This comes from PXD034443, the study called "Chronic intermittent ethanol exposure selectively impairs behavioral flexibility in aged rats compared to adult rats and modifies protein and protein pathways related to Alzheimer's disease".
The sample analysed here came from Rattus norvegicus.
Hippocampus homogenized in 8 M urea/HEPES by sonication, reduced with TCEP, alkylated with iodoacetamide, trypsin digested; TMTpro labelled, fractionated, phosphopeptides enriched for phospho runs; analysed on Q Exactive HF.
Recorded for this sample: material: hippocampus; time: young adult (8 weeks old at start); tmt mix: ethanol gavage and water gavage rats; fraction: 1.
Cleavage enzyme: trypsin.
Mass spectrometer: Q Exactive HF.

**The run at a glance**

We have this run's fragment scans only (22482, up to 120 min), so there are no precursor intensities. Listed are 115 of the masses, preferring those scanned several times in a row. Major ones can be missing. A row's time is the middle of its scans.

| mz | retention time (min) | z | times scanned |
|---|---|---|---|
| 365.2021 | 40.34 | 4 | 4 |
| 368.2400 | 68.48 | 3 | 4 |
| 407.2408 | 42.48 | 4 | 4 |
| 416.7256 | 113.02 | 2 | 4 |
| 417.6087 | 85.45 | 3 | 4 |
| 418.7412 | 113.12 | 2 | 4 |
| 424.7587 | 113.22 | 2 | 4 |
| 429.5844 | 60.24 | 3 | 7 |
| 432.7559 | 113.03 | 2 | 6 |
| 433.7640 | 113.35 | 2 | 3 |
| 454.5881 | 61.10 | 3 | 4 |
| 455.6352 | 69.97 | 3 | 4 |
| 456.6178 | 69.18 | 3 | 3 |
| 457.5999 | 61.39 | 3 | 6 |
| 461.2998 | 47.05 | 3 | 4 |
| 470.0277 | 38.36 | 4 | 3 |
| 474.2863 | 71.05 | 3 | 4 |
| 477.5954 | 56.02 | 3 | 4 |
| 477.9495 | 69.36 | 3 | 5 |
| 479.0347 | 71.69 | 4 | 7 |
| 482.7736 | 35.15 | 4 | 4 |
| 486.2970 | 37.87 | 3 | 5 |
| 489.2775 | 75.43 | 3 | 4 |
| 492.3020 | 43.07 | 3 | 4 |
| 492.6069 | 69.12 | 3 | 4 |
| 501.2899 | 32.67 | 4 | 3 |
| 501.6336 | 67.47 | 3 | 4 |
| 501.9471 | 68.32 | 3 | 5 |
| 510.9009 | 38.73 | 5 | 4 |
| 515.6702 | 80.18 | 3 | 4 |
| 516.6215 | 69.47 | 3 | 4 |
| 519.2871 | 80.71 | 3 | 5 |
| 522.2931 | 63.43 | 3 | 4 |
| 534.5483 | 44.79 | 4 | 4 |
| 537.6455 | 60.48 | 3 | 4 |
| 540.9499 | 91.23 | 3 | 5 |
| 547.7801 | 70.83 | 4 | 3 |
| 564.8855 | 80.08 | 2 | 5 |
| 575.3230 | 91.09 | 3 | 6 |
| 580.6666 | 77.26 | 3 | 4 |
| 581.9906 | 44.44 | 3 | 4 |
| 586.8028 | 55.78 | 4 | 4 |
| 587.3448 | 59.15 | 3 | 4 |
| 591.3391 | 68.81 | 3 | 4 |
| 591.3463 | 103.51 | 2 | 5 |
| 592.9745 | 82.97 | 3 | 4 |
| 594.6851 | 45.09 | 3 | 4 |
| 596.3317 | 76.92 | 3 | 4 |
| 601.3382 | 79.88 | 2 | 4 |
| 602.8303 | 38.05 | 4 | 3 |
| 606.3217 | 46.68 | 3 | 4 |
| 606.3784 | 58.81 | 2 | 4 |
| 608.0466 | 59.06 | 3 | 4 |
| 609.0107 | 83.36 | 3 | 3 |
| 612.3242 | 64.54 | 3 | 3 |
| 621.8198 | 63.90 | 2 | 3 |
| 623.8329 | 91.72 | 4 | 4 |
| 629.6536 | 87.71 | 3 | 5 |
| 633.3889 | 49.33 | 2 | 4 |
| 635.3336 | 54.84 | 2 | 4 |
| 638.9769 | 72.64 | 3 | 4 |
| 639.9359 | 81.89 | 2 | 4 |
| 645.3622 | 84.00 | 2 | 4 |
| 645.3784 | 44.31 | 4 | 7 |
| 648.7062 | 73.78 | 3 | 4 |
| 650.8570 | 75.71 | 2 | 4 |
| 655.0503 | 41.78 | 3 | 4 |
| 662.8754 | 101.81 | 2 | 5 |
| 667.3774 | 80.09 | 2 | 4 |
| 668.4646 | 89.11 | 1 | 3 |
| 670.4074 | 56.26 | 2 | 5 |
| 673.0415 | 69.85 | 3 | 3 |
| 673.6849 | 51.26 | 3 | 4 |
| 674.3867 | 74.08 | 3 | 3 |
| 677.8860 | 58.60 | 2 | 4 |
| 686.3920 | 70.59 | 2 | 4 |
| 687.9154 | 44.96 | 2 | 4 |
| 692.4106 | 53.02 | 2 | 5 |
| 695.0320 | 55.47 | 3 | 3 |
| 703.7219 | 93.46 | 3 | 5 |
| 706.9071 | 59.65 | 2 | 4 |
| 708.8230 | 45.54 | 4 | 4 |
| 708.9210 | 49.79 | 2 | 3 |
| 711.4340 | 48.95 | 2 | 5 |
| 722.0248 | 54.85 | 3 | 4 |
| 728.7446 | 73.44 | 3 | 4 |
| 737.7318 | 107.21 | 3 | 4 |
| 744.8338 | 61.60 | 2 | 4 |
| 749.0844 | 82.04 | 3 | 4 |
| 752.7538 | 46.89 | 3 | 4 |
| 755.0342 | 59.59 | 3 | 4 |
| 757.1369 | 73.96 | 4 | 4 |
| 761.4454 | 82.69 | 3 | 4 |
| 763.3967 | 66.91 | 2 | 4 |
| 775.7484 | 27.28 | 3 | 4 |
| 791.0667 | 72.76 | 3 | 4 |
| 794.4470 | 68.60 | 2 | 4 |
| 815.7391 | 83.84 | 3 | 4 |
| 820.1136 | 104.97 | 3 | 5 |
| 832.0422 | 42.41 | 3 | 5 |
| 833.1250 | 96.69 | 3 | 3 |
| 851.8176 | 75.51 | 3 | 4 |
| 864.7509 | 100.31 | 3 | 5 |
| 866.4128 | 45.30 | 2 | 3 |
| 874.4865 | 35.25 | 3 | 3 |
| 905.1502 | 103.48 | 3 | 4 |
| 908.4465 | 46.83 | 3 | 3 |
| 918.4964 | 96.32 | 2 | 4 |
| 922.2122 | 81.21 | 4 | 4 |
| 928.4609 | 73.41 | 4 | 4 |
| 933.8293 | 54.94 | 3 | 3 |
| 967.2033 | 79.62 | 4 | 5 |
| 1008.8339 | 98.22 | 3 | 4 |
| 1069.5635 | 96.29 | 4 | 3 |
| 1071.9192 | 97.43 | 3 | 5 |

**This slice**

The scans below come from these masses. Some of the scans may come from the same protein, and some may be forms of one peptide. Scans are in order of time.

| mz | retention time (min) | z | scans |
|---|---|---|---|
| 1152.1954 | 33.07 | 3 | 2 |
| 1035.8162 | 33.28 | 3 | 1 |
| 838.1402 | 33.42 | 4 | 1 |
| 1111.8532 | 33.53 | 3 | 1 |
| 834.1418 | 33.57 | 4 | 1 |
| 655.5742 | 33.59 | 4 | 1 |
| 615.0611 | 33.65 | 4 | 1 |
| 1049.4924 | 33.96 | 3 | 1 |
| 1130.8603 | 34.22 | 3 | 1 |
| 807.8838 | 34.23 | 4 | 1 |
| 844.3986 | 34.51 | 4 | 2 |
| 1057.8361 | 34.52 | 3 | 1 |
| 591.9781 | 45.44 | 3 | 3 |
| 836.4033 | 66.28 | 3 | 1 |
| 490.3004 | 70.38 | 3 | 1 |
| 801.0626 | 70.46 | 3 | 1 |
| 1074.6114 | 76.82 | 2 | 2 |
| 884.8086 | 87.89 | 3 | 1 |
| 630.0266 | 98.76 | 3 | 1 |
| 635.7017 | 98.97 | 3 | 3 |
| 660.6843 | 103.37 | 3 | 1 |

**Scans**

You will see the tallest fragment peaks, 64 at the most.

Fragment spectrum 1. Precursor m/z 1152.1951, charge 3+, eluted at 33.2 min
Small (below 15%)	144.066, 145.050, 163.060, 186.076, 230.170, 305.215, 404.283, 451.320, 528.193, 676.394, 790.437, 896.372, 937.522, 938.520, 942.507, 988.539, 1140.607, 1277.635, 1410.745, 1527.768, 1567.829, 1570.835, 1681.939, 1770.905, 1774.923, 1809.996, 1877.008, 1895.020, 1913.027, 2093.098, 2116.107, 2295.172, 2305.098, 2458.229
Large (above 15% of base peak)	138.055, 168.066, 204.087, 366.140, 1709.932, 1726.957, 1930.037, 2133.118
Best hit: [TMTpro]-VSGQNPTSSNK[TMTpro] with an N-glycan of about 1728 Da, composition not settled
Estimated probability: 0.90
Fragment matches:
138.055,HexNAc fragment
144.066,HexNAc fragment
168.066,HexNAc-2H2O
186.076,HexNAc-H2O
204.087,HexNAc
305.215,whole tag
366.140,HexHexNAc
404.283,b1
451.320,y1
528.193,Hex2HexNAc
676.394,b4
790.437,b5
937.522,y6
938.520,y6 isotope
988.539,b7
1726.957,Y0
1930.037,Y1
2133.118,Y2
2295.172,Y3

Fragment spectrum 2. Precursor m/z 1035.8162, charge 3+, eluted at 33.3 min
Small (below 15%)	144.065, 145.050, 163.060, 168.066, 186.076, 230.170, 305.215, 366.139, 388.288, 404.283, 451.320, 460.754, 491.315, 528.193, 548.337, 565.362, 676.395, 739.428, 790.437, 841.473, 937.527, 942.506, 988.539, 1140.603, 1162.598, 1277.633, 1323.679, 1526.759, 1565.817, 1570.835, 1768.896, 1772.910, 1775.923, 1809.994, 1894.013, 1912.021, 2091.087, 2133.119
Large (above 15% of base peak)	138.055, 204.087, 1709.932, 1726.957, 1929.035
Best hit: [TMTpro]-VSGQNPTSSN[Glycan:HexNAc2Hex6]K[TMTpro]
Estimated probability: 0.90
Fragment matches:
138.055,HexNAc fragment
144.065,HexNAc fragment
168.066,HexNAc-2H2O
186.076,HexNAc-H2O
204.087,HexNAc
305.215,whole tag
366.139,HexHexNAc
404.283,b1
451.320,y1
460.754,y6-NH3++
491.315,b2
528.193,Hex2HexNAc
548.337,b3
565.362,y2
676.395,b4
739.428,y4
790.437,b5
937.527,y6
988.539,b7
1162.598,b9
1323.679,y10
1726.957,Y0
2133.119,Y2

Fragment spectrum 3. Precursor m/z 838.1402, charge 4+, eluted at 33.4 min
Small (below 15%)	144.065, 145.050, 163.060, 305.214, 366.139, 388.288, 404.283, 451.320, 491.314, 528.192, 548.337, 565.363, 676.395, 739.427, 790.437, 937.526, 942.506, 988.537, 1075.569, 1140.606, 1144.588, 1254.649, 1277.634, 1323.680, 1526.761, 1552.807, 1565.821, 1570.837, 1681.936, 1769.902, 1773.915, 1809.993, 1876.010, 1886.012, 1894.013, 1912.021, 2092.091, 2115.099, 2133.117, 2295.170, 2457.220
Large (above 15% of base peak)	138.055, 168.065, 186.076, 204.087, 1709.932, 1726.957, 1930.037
Best hit: [TMTpro]-VSGQNPTSSN[Glycan:HexNAc4Hex5]K[TMTpro]
Estimated probability: 0.90
Fragment matches:
138.055,HexNAc fragment
144.065,HexNAc fragment
168.065,HexNAc-2H2O
186.076,HexNAc-H2O
204.087,HexNAc
305.214,whole tag
366.139,HexHexNAc
404.283,b1
451.320,y1
491.314,b2
528.192,Hex2HexNAc
548.337,b3
565.363,y2
676.395,b4
739.427,y4
790.437,b5
937.526,y6
988.537,b7
1075.569,b8
1144.588,b9-H2O
1323.680,y10
1726.957,Y0
1930.037,Y1
2133.117,Y2
2295.170,Y3
2457.220,Y4

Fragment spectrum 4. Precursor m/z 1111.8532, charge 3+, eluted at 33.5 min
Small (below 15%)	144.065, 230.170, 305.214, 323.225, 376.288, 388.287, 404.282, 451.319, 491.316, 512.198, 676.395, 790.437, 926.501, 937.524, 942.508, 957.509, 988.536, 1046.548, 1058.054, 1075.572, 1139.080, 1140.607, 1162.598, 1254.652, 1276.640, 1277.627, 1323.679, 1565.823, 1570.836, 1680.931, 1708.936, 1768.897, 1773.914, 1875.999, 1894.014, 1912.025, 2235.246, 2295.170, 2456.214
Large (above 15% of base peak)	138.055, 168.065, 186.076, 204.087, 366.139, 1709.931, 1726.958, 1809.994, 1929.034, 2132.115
Best hit: [TMTpro]-VSGQNPTSSN[Glycan:HexNAc4Hex4Fuc1]K[TMTpro]
Estimated probability: 0.90
Fragment matches:
138.055,HexNAc fragment
144.065,HexNAc fragment
168.065,HexNAc-2H2O
186.076,HexNAc-H2O
204.087,HexNAc
305.214,whole tag
366.139,HexHexNAc
376.288,a1
404.282,b1
451.319,y1
491.316,b2
512.198,HexHexNAcFuc
676.395,b4
790.437,b5
937.524,y6
988.536,b7
1075.572,b8
1162.598,b9
1276.640,b10
1323.679,y10
1726.958,Y0
2295.170,Y3

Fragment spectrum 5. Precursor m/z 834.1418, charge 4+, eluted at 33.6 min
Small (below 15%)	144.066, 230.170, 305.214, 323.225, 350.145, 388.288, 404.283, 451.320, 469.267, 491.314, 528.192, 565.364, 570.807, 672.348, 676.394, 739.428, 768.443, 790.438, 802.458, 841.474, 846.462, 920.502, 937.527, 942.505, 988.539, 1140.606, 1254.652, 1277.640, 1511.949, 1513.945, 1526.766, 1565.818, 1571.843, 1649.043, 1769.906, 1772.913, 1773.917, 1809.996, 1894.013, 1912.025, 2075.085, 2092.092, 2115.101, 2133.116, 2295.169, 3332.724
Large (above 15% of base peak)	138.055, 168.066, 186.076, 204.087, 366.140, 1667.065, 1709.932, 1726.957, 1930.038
Best hit: [TMTpro]-VSGQNPTSSNK[TMTpro] with an N-glycan of about 1607 Da, composition not settled
Estimated probability: 0.90
Fragment matches:
138.055,HexNAc fragment
144.066,HexNAc fragment
168.066,HexNAc-2H2O
186.076,HexNAc-H2O
204.087,HexNAc
305.214,whole tag
366.140,HexHexNAc
404.283,b1
451.320,y1
469.267,y6++
491.314,b2
528.192,Hex2HexNAc
565.364,y2
676.394,b4
739.428,y4
790.438,b5
920.502,y6-NH3
937.527,y6
988.539,b7
1726.957,Y0
1930.038,Y1
2133.116,Y2
2295.169,Y3

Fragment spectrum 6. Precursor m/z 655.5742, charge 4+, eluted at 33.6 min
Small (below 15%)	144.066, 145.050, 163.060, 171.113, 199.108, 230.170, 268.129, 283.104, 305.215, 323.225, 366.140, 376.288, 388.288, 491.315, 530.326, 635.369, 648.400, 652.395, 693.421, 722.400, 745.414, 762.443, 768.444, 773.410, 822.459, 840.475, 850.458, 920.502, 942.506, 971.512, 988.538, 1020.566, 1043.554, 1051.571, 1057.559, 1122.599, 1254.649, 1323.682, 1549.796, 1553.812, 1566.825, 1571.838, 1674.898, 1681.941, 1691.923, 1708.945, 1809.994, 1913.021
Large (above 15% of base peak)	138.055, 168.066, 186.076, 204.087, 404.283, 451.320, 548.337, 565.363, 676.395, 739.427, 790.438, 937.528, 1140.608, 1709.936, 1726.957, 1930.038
Best hit: [TMTpro]-VSGQNPTSSN[Glycan:HexNAc2Hex3]K[TMTpro]
Estimated probability: 0.90
Fragment matches:
138.055,HexNAc fragment
144.066,HexNAc fragment
168.066,HexNAc-2H2O
171.113,internal PT-CO
186.076,HexNAc-H2O
199.108,internal PT
204.087,HexNAc
305.215,whole tag
366.140,HexHexNAc
376.288,a1
404.283,b1
451.320,y1
491.315,b2
530.326,b3-H2O
548.337,b3
565.363,y2
635.369,y3-NH3
648.400,a4
652.395,y3
676.395,b4
722.400,y4-NH3
739.427,y4
762.443,a5
773.410,b5-NH3
790.438,b5
822.459,y5-H2O
840.475,y5
920.502,y6-NH3
937.528,y6
971.512,b7-NH3
988.538,b7
1051.571,y7
1057.559,b8-H2O
1323.682,y10
1726.957,Y0
1930.038,Y1

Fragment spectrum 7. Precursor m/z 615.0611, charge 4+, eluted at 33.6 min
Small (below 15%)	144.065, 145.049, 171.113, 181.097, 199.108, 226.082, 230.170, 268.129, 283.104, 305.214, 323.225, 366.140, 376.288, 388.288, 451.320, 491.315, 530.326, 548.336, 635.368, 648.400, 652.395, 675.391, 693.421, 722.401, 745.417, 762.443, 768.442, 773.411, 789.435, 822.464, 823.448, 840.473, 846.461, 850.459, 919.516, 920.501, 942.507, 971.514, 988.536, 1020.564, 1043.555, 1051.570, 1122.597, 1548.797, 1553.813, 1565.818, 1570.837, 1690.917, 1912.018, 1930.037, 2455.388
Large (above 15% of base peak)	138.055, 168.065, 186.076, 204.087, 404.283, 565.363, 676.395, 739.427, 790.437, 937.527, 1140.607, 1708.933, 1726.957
Best hit: [TMTpro]-VSGQNPTSSN[Glycan:HexNAc2Hex2]K[TMTpro]
Estimated probability: 0.90
Fragment matches:
138.055,HexNAc fragment
144.065,HexNAc fragment
168.065,HexNAc-2H2O
171.113,internal PT-CO
181.097,internal PT-H2O
186.076,HexNAc-H2O
199.108,internal PT
204.087,HexNAc
305.214,whole tag
366.140,HexHexNAc
376.288,a1
404.283,b1
451.320,y1
491.315,b2
530.326,b3-H2O
548.336,b3
565.363,y2
635.368,y3-NH3
648.400,a4
652.395,y3
676.395,b4
722.401,y4-NH3
739.427,y4
762.443,a5
773.411,b5-NH3
790.437,b5
822.464,y5-H2O
823.448,y5-NH3
840.473,y5
919.516,y6-H2O
920.501,y6-NH3
937.527,y6
971.514,b7-NH3
988.536,b7
1051.570,y7
1726.957,Y0
1930.037,Y1

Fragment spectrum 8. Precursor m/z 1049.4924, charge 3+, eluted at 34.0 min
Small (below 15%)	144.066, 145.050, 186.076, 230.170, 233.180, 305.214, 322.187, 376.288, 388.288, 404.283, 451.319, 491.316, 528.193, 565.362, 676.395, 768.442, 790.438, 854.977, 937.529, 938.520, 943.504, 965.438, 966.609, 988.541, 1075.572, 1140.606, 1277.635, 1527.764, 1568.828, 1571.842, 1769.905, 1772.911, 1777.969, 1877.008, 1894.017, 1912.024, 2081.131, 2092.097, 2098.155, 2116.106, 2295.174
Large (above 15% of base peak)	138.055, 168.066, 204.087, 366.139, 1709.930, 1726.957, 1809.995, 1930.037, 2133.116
Best hit: [TMTpro]-VSGQNPTSSN[Glycan:HexNAc3Hex5]K[TMTpro]
Estimated probability: 0.90
Fragment matches:
138.055,HexNAc fragment
144.066,HexNAc fragment
168.066,HexNAc-2H2O
186.076,HexNAc-H2O
204.087,HexNAc
305.214,whole tag
366.139,HexHexNAc
376.288,a1
404.283,b1
451.319,y1
491.316,b2
528.193,Hex2HexNAc
565.362,y2
676.395,b4
790.438,b5
937.529,y6
988.541,b7
1075.572,b8
1726.957,Y0
1930.037,Y1
2133.116,Y2
2295.174,Y3

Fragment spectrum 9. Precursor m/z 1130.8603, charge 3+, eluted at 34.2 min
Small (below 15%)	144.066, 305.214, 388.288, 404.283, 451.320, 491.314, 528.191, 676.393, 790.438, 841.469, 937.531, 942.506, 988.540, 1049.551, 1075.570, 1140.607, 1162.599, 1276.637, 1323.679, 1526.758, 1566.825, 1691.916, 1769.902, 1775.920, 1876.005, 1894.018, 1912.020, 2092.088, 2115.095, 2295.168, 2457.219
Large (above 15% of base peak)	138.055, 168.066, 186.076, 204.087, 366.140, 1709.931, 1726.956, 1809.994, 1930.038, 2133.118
Best hit: [TMTpro]-VSGQNPTSSN[Glycan:HexNAc5Hex4]K[TMTpro]
Estimated probability: 0.90
Fragment matches:
138.055,HexNAc fragment
144.066,HexNAc fragment
168.066,HexNAc-2H2O
186.076,HexNAc-H2O
204.087,HexNAc
305.214,whole tag
366.140,HexHexNAc
404.283,b1
451.320,y1
491.314,b2
528.191,Hex2HexNAc
676.393,b4
790.438,b5
937.531,y6
988.540,b7
1075.570,b8
1162.599,b9
1276.637,b10
1323.679,y10
1726.956,Y0
1930.038,Y1
2133.118,Y2
2295.168,Y3
2457.219,Y4

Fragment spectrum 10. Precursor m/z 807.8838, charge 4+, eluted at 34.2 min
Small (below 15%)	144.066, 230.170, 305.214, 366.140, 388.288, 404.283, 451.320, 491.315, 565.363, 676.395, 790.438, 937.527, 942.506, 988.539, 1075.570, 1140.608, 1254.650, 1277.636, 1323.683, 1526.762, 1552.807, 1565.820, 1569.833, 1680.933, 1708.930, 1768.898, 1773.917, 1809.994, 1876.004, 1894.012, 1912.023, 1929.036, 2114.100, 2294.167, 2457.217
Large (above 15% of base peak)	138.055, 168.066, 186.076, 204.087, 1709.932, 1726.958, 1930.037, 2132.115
Best hit: [TMTpro]-VSGQNPTSSN[Glycan:HexNAc5Hex3]K[TMTpro]
Estimated probability: 0.90
Fragment matches:
138.055,HexNAc fragment
144.066,HexNAc fragment
168.066,HexNAc-2H2O
186.076,HexNAc-H2O
204.087,HexNAc
305.214,whole tag
366.140,HexHexNAc
404.283,b1
451.320,y1
491.315,b2
565.363,y2
676.395,b4
790.438,b5
937.527,y6
988.539,b7
1075.570,b8
1323.683,y10
1726.958,Y0
1930.037,Y1
2457.217,Y4

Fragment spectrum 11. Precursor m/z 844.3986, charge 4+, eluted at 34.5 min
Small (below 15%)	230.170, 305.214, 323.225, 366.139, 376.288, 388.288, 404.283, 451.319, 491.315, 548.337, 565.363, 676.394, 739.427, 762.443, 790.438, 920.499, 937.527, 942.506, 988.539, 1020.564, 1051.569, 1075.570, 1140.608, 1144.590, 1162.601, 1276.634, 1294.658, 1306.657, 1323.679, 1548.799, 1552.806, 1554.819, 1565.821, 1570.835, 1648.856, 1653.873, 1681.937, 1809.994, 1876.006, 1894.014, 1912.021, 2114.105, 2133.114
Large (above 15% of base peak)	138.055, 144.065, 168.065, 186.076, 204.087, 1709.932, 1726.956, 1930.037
Best hit: [TMTpro]-VSGQNPTSSNK[TMTpro] with an N-glycan of about 1648 Da, composition not settled
Estimated probability: 0.90
Fragment matches:
138.055,HexNAc fragment
144.065,HexNAc fragment
168.065,HexNAc-2H2O
186.076,HexNAc-H2O
204.087,HexNAc
305.214,whole tag
366.139,HexHexNAc
376.288,a1
404.283,b1
451.319,y1
491.315,b2
548.337,b3
565.363,y2
676.394,b4
739.427,y4
762.443,a5
790.438,b5
920.499,y6-NH3
937.527,y6
988.539,b7
1051.569,y7
1075.570,b8
1144.590,b9-H2O
1162.601,b9
1276.634,b10
1306.657,y10-NH3
1323.679,y10
1726.956,Y0
1930.037,Y1
2133.114,Y2

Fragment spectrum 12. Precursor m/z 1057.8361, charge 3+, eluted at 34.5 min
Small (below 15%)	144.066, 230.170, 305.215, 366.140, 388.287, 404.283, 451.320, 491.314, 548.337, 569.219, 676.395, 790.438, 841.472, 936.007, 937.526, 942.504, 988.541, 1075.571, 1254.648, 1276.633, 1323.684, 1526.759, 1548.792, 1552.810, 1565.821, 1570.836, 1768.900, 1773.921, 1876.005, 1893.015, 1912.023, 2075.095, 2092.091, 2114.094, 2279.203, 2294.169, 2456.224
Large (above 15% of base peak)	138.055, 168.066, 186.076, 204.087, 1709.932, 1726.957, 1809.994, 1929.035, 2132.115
Best hit: unidentified

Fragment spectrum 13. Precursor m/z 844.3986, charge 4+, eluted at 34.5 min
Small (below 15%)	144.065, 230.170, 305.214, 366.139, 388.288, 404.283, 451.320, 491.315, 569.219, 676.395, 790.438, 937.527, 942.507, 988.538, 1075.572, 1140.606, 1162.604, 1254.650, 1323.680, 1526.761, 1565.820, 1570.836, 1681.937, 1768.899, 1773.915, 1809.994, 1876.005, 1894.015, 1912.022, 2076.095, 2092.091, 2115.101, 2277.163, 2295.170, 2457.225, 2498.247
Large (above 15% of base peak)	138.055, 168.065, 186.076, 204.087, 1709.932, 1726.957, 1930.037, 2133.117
Best hit: [TMTpro]-VSGQNPTSSN[Glycan:HexNAc5Hex3Fuc1]K[TMTpro]
Estimated probability: 0.90
Fragment matches:
138.055,HexNAc fragment
144.065,HexNAc fragment
168.065,HexNAc-2H2O
186.076,HexNAc-H2O
204.087,HexNAc
305.214,whole tag
366.139,HexHexNAc
404.283,b1
451.320,y1
491.315,b2
676.395,b4
790.438,b5
937.527,y6
988.538,b7
1075.572,b8
1162.604,b9
1323.680,y10
1726.957,Y0
1930.037,Y1
2076.095,Y1+Fuc
2133.117,Y2
2295.170,Y3
2457.225,Y4

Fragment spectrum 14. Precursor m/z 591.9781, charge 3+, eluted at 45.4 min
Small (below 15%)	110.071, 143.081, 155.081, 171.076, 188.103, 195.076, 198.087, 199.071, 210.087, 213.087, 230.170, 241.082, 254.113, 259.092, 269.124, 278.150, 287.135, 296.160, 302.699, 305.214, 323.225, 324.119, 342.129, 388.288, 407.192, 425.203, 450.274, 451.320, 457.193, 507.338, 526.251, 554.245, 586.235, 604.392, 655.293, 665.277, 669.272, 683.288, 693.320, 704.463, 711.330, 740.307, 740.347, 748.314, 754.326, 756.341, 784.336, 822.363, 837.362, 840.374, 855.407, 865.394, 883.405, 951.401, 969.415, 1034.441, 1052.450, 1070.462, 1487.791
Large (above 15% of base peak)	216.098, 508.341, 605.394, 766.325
Best hit: NTAPPTEEETVPGK[TMTpro]
Estimated probability: 0.99
Fragment matches:
155.081,internal PG
188.103,a2
198.087,b2-H2O
199.071,b2-NH3
216.098,b2
241.082,internal EE-H2O
259.092,internal EE
269.124,b3-H2O
278.150,internal PPT-H2O
287.135,b3
296.160,internal PPT
305.214,whole tag
425.203,internal PPTE
451.320,y1
457.193,internal PTEE
508.341,y2
554.245,internal PPTEE
586.235,internal PTEEE
605.394,y3
683.288,internal PPTEEE
693.320,b7-H2O
704.463,y4
711.330,b7
822.363,b8-H2O
840.374,b8
951.401,b9-H2O
969.415,b9
1052.450,b10-H2O
1070.462,b10
1487.791,y11

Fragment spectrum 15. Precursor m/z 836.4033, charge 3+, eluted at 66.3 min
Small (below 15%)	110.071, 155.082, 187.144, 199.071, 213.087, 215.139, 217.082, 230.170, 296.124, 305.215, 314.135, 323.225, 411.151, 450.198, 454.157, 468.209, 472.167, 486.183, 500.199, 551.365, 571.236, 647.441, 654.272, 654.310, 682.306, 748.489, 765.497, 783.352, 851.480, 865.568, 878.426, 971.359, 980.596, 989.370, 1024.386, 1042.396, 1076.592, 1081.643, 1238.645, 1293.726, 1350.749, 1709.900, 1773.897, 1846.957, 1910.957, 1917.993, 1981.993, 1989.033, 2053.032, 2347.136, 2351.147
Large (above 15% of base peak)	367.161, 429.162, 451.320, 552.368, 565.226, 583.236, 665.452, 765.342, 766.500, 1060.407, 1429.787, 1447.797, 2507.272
Best hit: ESEGSPDTDAAPGPDTDVTLTK[TMTpro]
Estimated probability: 0.99
Fragment matches:
155.082,internal PG
187.144,internal TL-CO
199.071,b2-H2O
213.087,internal PD
215.139,internal TL
217.082,b2
296.124,internal PDT-H2O
305.215,whole tag
314.135,internal PDT
367.161,internal PGPD
429.162,internal PDTD
451.320,y1
468.209,internal PGPDT
472.167,b5-H2O
500.199,internal PDTDA
552.368,y2
571.236,internal PDTDAA
583.236,internal PGPDTD
647.441,y3-H2O
665.452,y3
748.489,y4-H2O
766.500,y4
865.568,y5
971.359,b10-H2O
980.596,y6
989.370,b10
1042.396,b11-H2O
1060.407,b11
1081.643,y7
1293.726,y9
1350.749,y10
1429.787,y11-H2O
1447.797,y11

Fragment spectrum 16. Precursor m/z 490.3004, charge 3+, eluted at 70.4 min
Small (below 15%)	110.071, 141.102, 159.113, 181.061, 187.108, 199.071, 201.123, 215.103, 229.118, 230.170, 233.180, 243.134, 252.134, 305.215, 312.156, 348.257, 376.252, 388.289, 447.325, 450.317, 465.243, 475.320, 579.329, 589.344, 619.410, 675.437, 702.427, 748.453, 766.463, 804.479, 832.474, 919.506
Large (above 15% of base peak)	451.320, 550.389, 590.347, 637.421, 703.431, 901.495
Best hit: [TMTpro]-AVDLESVK[TMTpro]
Estimated probability: 0.99
Fragment matches:
159.113,internal SV-CO
187.108,internal SV
201.123,internal DL-CO
215.103,internal VD
229.118,internal DL
243.134,internal LE
305.215,whole tag
348.257,a1
376.252,b1
447.325,a2
451.320,y1
475.320,b2
550.389,y2
590.347,b3
619.410,y3-H2O
637.421,y3
675.437,a4
703.431,b4
748.453,y4-H2O
766.463,y4
804.479,a5
832.474,b5
901.495,b6-H2O
919.506,b6

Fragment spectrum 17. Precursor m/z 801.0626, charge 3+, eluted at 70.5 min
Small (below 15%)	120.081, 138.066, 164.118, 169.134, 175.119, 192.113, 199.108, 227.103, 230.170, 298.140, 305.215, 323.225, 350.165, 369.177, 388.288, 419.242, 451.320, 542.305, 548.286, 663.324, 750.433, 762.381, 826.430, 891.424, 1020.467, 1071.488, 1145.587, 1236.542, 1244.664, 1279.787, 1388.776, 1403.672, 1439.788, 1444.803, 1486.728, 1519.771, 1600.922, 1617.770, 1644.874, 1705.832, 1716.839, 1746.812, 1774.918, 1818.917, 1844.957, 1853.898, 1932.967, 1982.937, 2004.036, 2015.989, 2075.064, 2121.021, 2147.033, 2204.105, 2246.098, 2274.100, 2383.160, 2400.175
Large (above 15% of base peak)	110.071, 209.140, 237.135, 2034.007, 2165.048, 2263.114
Best hit: none found

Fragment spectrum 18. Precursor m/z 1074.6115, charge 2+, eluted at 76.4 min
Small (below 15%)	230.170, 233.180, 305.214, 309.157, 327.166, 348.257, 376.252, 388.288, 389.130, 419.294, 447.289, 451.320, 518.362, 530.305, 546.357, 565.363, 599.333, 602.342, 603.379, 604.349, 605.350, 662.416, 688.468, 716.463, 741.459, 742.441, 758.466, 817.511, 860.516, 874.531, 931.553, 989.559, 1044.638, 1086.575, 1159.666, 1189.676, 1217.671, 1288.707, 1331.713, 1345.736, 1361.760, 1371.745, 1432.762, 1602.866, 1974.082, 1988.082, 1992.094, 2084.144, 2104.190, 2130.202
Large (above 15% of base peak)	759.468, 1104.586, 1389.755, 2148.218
Best hit: [TMTpro]-AAVGLTGN[Deamidated]DIATPPNK[TMTpro]
Estimated probability: 0.99
Fragment matches:
305.214,whole tag
309.157,internal PPN
348.257,a1
376.252,b1
389.130,internal TGN[Deamidated]D
419.294,a2
447.289,b2
451.320,y1
518.362,a3
546.357,b3
565.363,y2
603.379,b4
662.416,y3
688.468,a5
716.463,b5
741.459,y4-H2O
742.441,y4-NH3
759.468,y4
817.511,b6
860.516,y5
874.531,b7
931.553,y6
989.559,b8
1044.638,y7
1086.575,b9-H2O
1104.586,b9
1159.666,y8
1189.676,a10
1217.671,b10
1288.707,b11
1331.713,y10
1361.760,a12
1371.745,b12-H2O
1389.755,b12
1432.762,y11
1602.866,y13
2148.218,parent

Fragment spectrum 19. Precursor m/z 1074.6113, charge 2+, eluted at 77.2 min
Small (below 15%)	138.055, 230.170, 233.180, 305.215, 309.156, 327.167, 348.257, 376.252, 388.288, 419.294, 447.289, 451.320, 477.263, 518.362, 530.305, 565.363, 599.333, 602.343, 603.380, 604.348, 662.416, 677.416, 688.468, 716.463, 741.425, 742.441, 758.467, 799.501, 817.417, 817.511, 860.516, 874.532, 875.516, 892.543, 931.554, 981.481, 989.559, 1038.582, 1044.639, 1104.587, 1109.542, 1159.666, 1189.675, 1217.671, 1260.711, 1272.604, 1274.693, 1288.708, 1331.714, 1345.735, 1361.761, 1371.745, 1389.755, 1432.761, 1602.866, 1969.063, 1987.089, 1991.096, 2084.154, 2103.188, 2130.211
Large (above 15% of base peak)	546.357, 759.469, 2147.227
The same precursor as scan 18. Shared peaks include scan 18's y4, y5, y6, y7, y8, y10, y11 and y13.
Best hit: [TMTpro]-AAVGLTGN[Deamidated]DIATPPNK[TMTpro]
Estimated probability: 0.99
Fragment matches:
305.215,whole tag
309.156,internal PPN
348.257,a1
376.252,b1
419.294,a2
447.289,b2
451.320,y1
518.362,a3
546.357,b3
565.363,y2
603.380,b4
662.416,y3
688.468,a5
716.463,b5
742.441,y4-NH3
759.469,y4
799.501,b6-H2O
817.511,b6
860.516,y5
874.532,b7
931.554,y6
989.559,b8
1044.639,y7
1104.587,b9
1159.666,y8
1189.675,a10
1217.671,b10
1260.711,a11
1274.693,y9
1288.708,b11
1331.714,y10
1361.761,a12
1371.745,b12-H2O
1389.755,b12
1432.761,y11
1602.866,y13

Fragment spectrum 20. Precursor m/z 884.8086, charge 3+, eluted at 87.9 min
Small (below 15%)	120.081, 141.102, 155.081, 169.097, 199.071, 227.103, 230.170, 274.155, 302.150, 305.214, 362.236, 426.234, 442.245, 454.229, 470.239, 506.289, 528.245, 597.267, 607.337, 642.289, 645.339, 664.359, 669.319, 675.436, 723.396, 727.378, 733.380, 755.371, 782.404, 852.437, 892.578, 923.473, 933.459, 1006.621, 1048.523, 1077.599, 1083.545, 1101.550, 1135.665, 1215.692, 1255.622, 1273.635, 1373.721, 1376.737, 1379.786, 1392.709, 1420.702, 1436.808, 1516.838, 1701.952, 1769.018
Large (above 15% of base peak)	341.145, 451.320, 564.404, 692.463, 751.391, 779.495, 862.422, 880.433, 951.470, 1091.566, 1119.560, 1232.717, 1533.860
Best hit: [TMTpro]-GGSTGSEAPAPGFPENLSQLK[TMTpro]
Estimated probability: 0.99
Fragment matches:
120.081,F immonium
141.102,internal AP-CO
155.081,internal PG
169.097,internal AP
227.103,internal PE
302.150,internal PGF
305.214,whole tag
341.145,internal PEN
362.236,b1
451.320,y1
454.229,internal PENL
470.239,internal PAPGF
506.289,b3
528.245,internal PGFPE
564.404,y2
607.337,b4
642.289,internal PGFPEN
664.359,b5
669.319,internal PENLSQ
675.436,y3-NH3
692.463,y3
723.396,a6
733.380,b6-H2O
751.391,b6
779.495,y4
852.437,a7
862.422,b7-H2O
880.433,b7
892.578,y5
923.473,a8
933.459,b8-H2O
951.470,b8
1006.621,y6
1048.523,b9
1091.566,a10
1101.550,b10-H2O
1119.560,b10
1135.665,y7
1215.692,y8-NH3
1232.717,y8
1255.622,b12-H2O
1273.635,b12
1379.786,y9
1392.709,a13
1420.702,b13
1436.808,y10
1516.838,y11-NH3
1533.860,y11
1701.952,y13

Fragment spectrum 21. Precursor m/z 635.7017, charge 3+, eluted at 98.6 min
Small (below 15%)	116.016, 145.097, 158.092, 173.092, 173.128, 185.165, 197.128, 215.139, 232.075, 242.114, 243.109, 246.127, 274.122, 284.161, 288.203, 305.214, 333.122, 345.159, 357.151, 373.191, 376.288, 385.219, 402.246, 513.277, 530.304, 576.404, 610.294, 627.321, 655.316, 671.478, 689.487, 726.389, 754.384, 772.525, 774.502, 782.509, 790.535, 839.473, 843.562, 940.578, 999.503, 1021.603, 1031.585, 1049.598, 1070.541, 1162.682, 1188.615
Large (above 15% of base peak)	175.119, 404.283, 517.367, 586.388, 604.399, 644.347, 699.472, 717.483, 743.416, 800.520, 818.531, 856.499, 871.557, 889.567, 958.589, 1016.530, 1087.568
Best hit: [TMTpro]-VISLTAC[Carbamidomethyl]LVNQNLR
Estimated probability: 0.99
Fragment matches:
145.097,internal TA-CO
158.092,y1-NH3
173.092,internal TA
175.119,y1
197.128,internal LT-H2O
215.139,internal LT
232.075,internal AC[Carbamidomethyl]
243.109,internal NQ
246.127,internal C[Carbamidomethyl]L-CO
274.122,internal C[Carbamidomethyl]L
288.203,y2
305.214,whole tag
333.122,internal TAC[Carbamidomethyl]
345.159,internal AC[Carbamidomethyl]L
357.151,internal NQN
373.191,internal C[Carbamidomethyl]LV
376.288,a1
385.219,y3-NH3
402.246,y3
404.283,b1
513.277,y4-NH3
517.367,b2
530.304,y4
576.404,a3
586.388,b3-H2O
604.399,b3
627.321,y5-NH3
644.347,y5
689.487,a4
699.472,b4-H2O
717.483,b4
726.389,y6-NH3
743.416,y6
790.535,a5
800.520,b5-H2O
818.531,b5
839.473,y7-NH3
856.499,y7
871.557,b6-H2O
889.567,b6
999.503,y8-NH3
1016.530,y8
1021.603,a7
1031.585,b7-H2O
1049.598,b7
1070.541,y9-NH3
1087.568,y9
1162.682,b8
1188.615,y10

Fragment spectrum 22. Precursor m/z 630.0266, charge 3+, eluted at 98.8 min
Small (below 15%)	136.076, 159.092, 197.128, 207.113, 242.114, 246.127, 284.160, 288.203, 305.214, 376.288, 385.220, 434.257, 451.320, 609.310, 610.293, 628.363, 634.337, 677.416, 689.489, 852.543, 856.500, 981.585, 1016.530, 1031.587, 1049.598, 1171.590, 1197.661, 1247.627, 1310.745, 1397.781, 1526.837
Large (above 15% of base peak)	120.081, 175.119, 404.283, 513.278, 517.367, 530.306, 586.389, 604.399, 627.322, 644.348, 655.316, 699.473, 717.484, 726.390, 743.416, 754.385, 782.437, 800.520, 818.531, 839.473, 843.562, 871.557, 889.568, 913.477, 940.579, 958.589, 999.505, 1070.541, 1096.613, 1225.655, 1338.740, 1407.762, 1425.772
Best hit: none found

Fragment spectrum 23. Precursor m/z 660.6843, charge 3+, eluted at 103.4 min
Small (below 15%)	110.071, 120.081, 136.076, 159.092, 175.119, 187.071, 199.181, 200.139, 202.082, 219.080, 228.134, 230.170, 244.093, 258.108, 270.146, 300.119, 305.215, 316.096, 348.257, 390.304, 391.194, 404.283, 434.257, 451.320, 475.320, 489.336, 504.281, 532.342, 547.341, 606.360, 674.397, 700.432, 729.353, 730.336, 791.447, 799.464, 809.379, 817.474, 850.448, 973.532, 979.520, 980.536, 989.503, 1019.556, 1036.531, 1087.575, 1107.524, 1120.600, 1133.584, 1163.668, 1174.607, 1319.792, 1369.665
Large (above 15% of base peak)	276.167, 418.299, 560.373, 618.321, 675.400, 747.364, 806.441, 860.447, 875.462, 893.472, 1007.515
Best hit: [TMTpro]-IAADMSNLIENLDTR
Estimated probability: 0.99
Fragment matches:
175.119,y1
187.071,internal AD
200.139,internal NL-CO
202.082,internal SN
219.080,internal MS
228.134,internal NL
244.093,internal EN
258.108,internal AAD
276.167,y2
305.215,whole tag
390.304,a1
391.194,y3
418.299,b1
489.336,b2
504.281,y4
560.373,b3
618.321,y5
675.400,b4
729.353,y6-H2O
730.336,y6-NH3
747.364,y6
806.441,b5
860.447,y7
875.462,b6-H2O
893.472,b6
973.532,y8
979.520,a7
989.503,b7-H2O
1007.515,b7
1087.575,y9
1120.600,b8
1174.607,y10

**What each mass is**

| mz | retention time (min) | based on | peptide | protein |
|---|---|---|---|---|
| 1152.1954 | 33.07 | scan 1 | [TMTpro]-VSGQNPTSSNK[TMTpro] carrying about 1728 Da of N-glycan of unsettled composition | Thy1 |
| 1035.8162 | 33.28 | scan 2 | [TMTpro]-VSGQNPTSSN[Glycan:HexNAc2Hex6]K[TMTpro] | Thy1 |
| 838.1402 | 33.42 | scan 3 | [TMTpro]-VSGQNPTSSN[Glycan:HexNAc4Hex5]K[TMTpro] | Thy1 |
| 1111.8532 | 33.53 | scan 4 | [TMTpro]-VSGQNPTSSN[Glycan:HexNAc4Hex4Fuc1]K[TMTpro] | Thy1 |
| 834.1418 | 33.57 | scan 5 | [TMTpro]-VSGQNPTSSNK[TMTpro] carrying about 1607 Da of N-glycan of unsettled composition | Thy1 |
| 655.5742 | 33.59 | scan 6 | [TMTpro]-VSGQNPTSSN[Glycan:HexNAc2Hex3]K[TMTpro] | Thy1 |
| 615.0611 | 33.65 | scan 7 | [TMTpro]-VSGQNPTSSN[Glycan:HexNAc2Hex2]K[TMTpro] | Thy1 |
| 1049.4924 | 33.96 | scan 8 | [TMTpro]-VSGQNPTSSN[Glycan:HexNAc3Hex5]K[TMTpro] | Thy1 |
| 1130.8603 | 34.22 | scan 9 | [TMTpro]-VSGQNPTSSN[Glycan:HexNAc5Hex4]K[TMTpro] | Thy1 |
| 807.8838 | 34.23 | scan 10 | [TMTpro]-VSGQNPTSSN[Glycan:HexNAc5Hex3]K[TMTpro] | Thy1 |
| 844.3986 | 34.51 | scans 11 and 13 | [TMTpro]-VSGQNPTSSNK[TMTpro], glycosylated (about 1648 Da of glycan, composition uncertain) | Thy1 |
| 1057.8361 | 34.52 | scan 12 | unlabelled | - |
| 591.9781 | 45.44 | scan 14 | NTAPPTEEETVPGK[TMTpro] | Map4 |
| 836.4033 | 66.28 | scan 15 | ESEGSPDTDAAPGPDTDVTLTK[TMTpro] | Map4 |
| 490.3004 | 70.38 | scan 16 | [TMTpro]-AVDLESVK[TMTpro] | Map4 |
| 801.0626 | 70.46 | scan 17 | unlabelled | - |
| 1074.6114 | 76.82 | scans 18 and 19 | [TMTpro]-AAVGLTGN[Deamidated]DIATPPNK[TMTpro] | Map4 |
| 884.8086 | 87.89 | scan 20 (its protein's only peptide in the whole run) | [TMTpro]-GGSTGSEAPAPGFPENLSQLK[TMTpro] | Ado (rests on one peptide) |
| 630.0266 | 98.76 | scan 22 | unlabelled | - |
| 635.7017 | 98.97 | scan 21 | [TMTpro]-VISLTAC[Carbamidomethyl]LVNQNLR | Thy1 |
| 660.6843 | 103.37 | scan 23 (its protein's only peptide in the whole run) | [TMTpro]-IAADMSNLIENLDTR | Pld1 (rests on one peptide) |

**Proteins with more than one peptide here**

- Scans 1, 2, 3, 4, 5, 6, 7, 8, 9, 10, 11, 13 and 21: 2 peptides of Thy-1 membrane glycoprotein (Thy1, P01830). These scans cover residues 22-35 and 108-118 of its 161 residues.
- Scans 14, 15, 16, 18 and 19: 4 peptides of Microtubule-associated protein 4 (Map4, Q5M7W5). These scans cover residues 226-233, 256-277, 334-347 and 648-663 of its 1057 residues.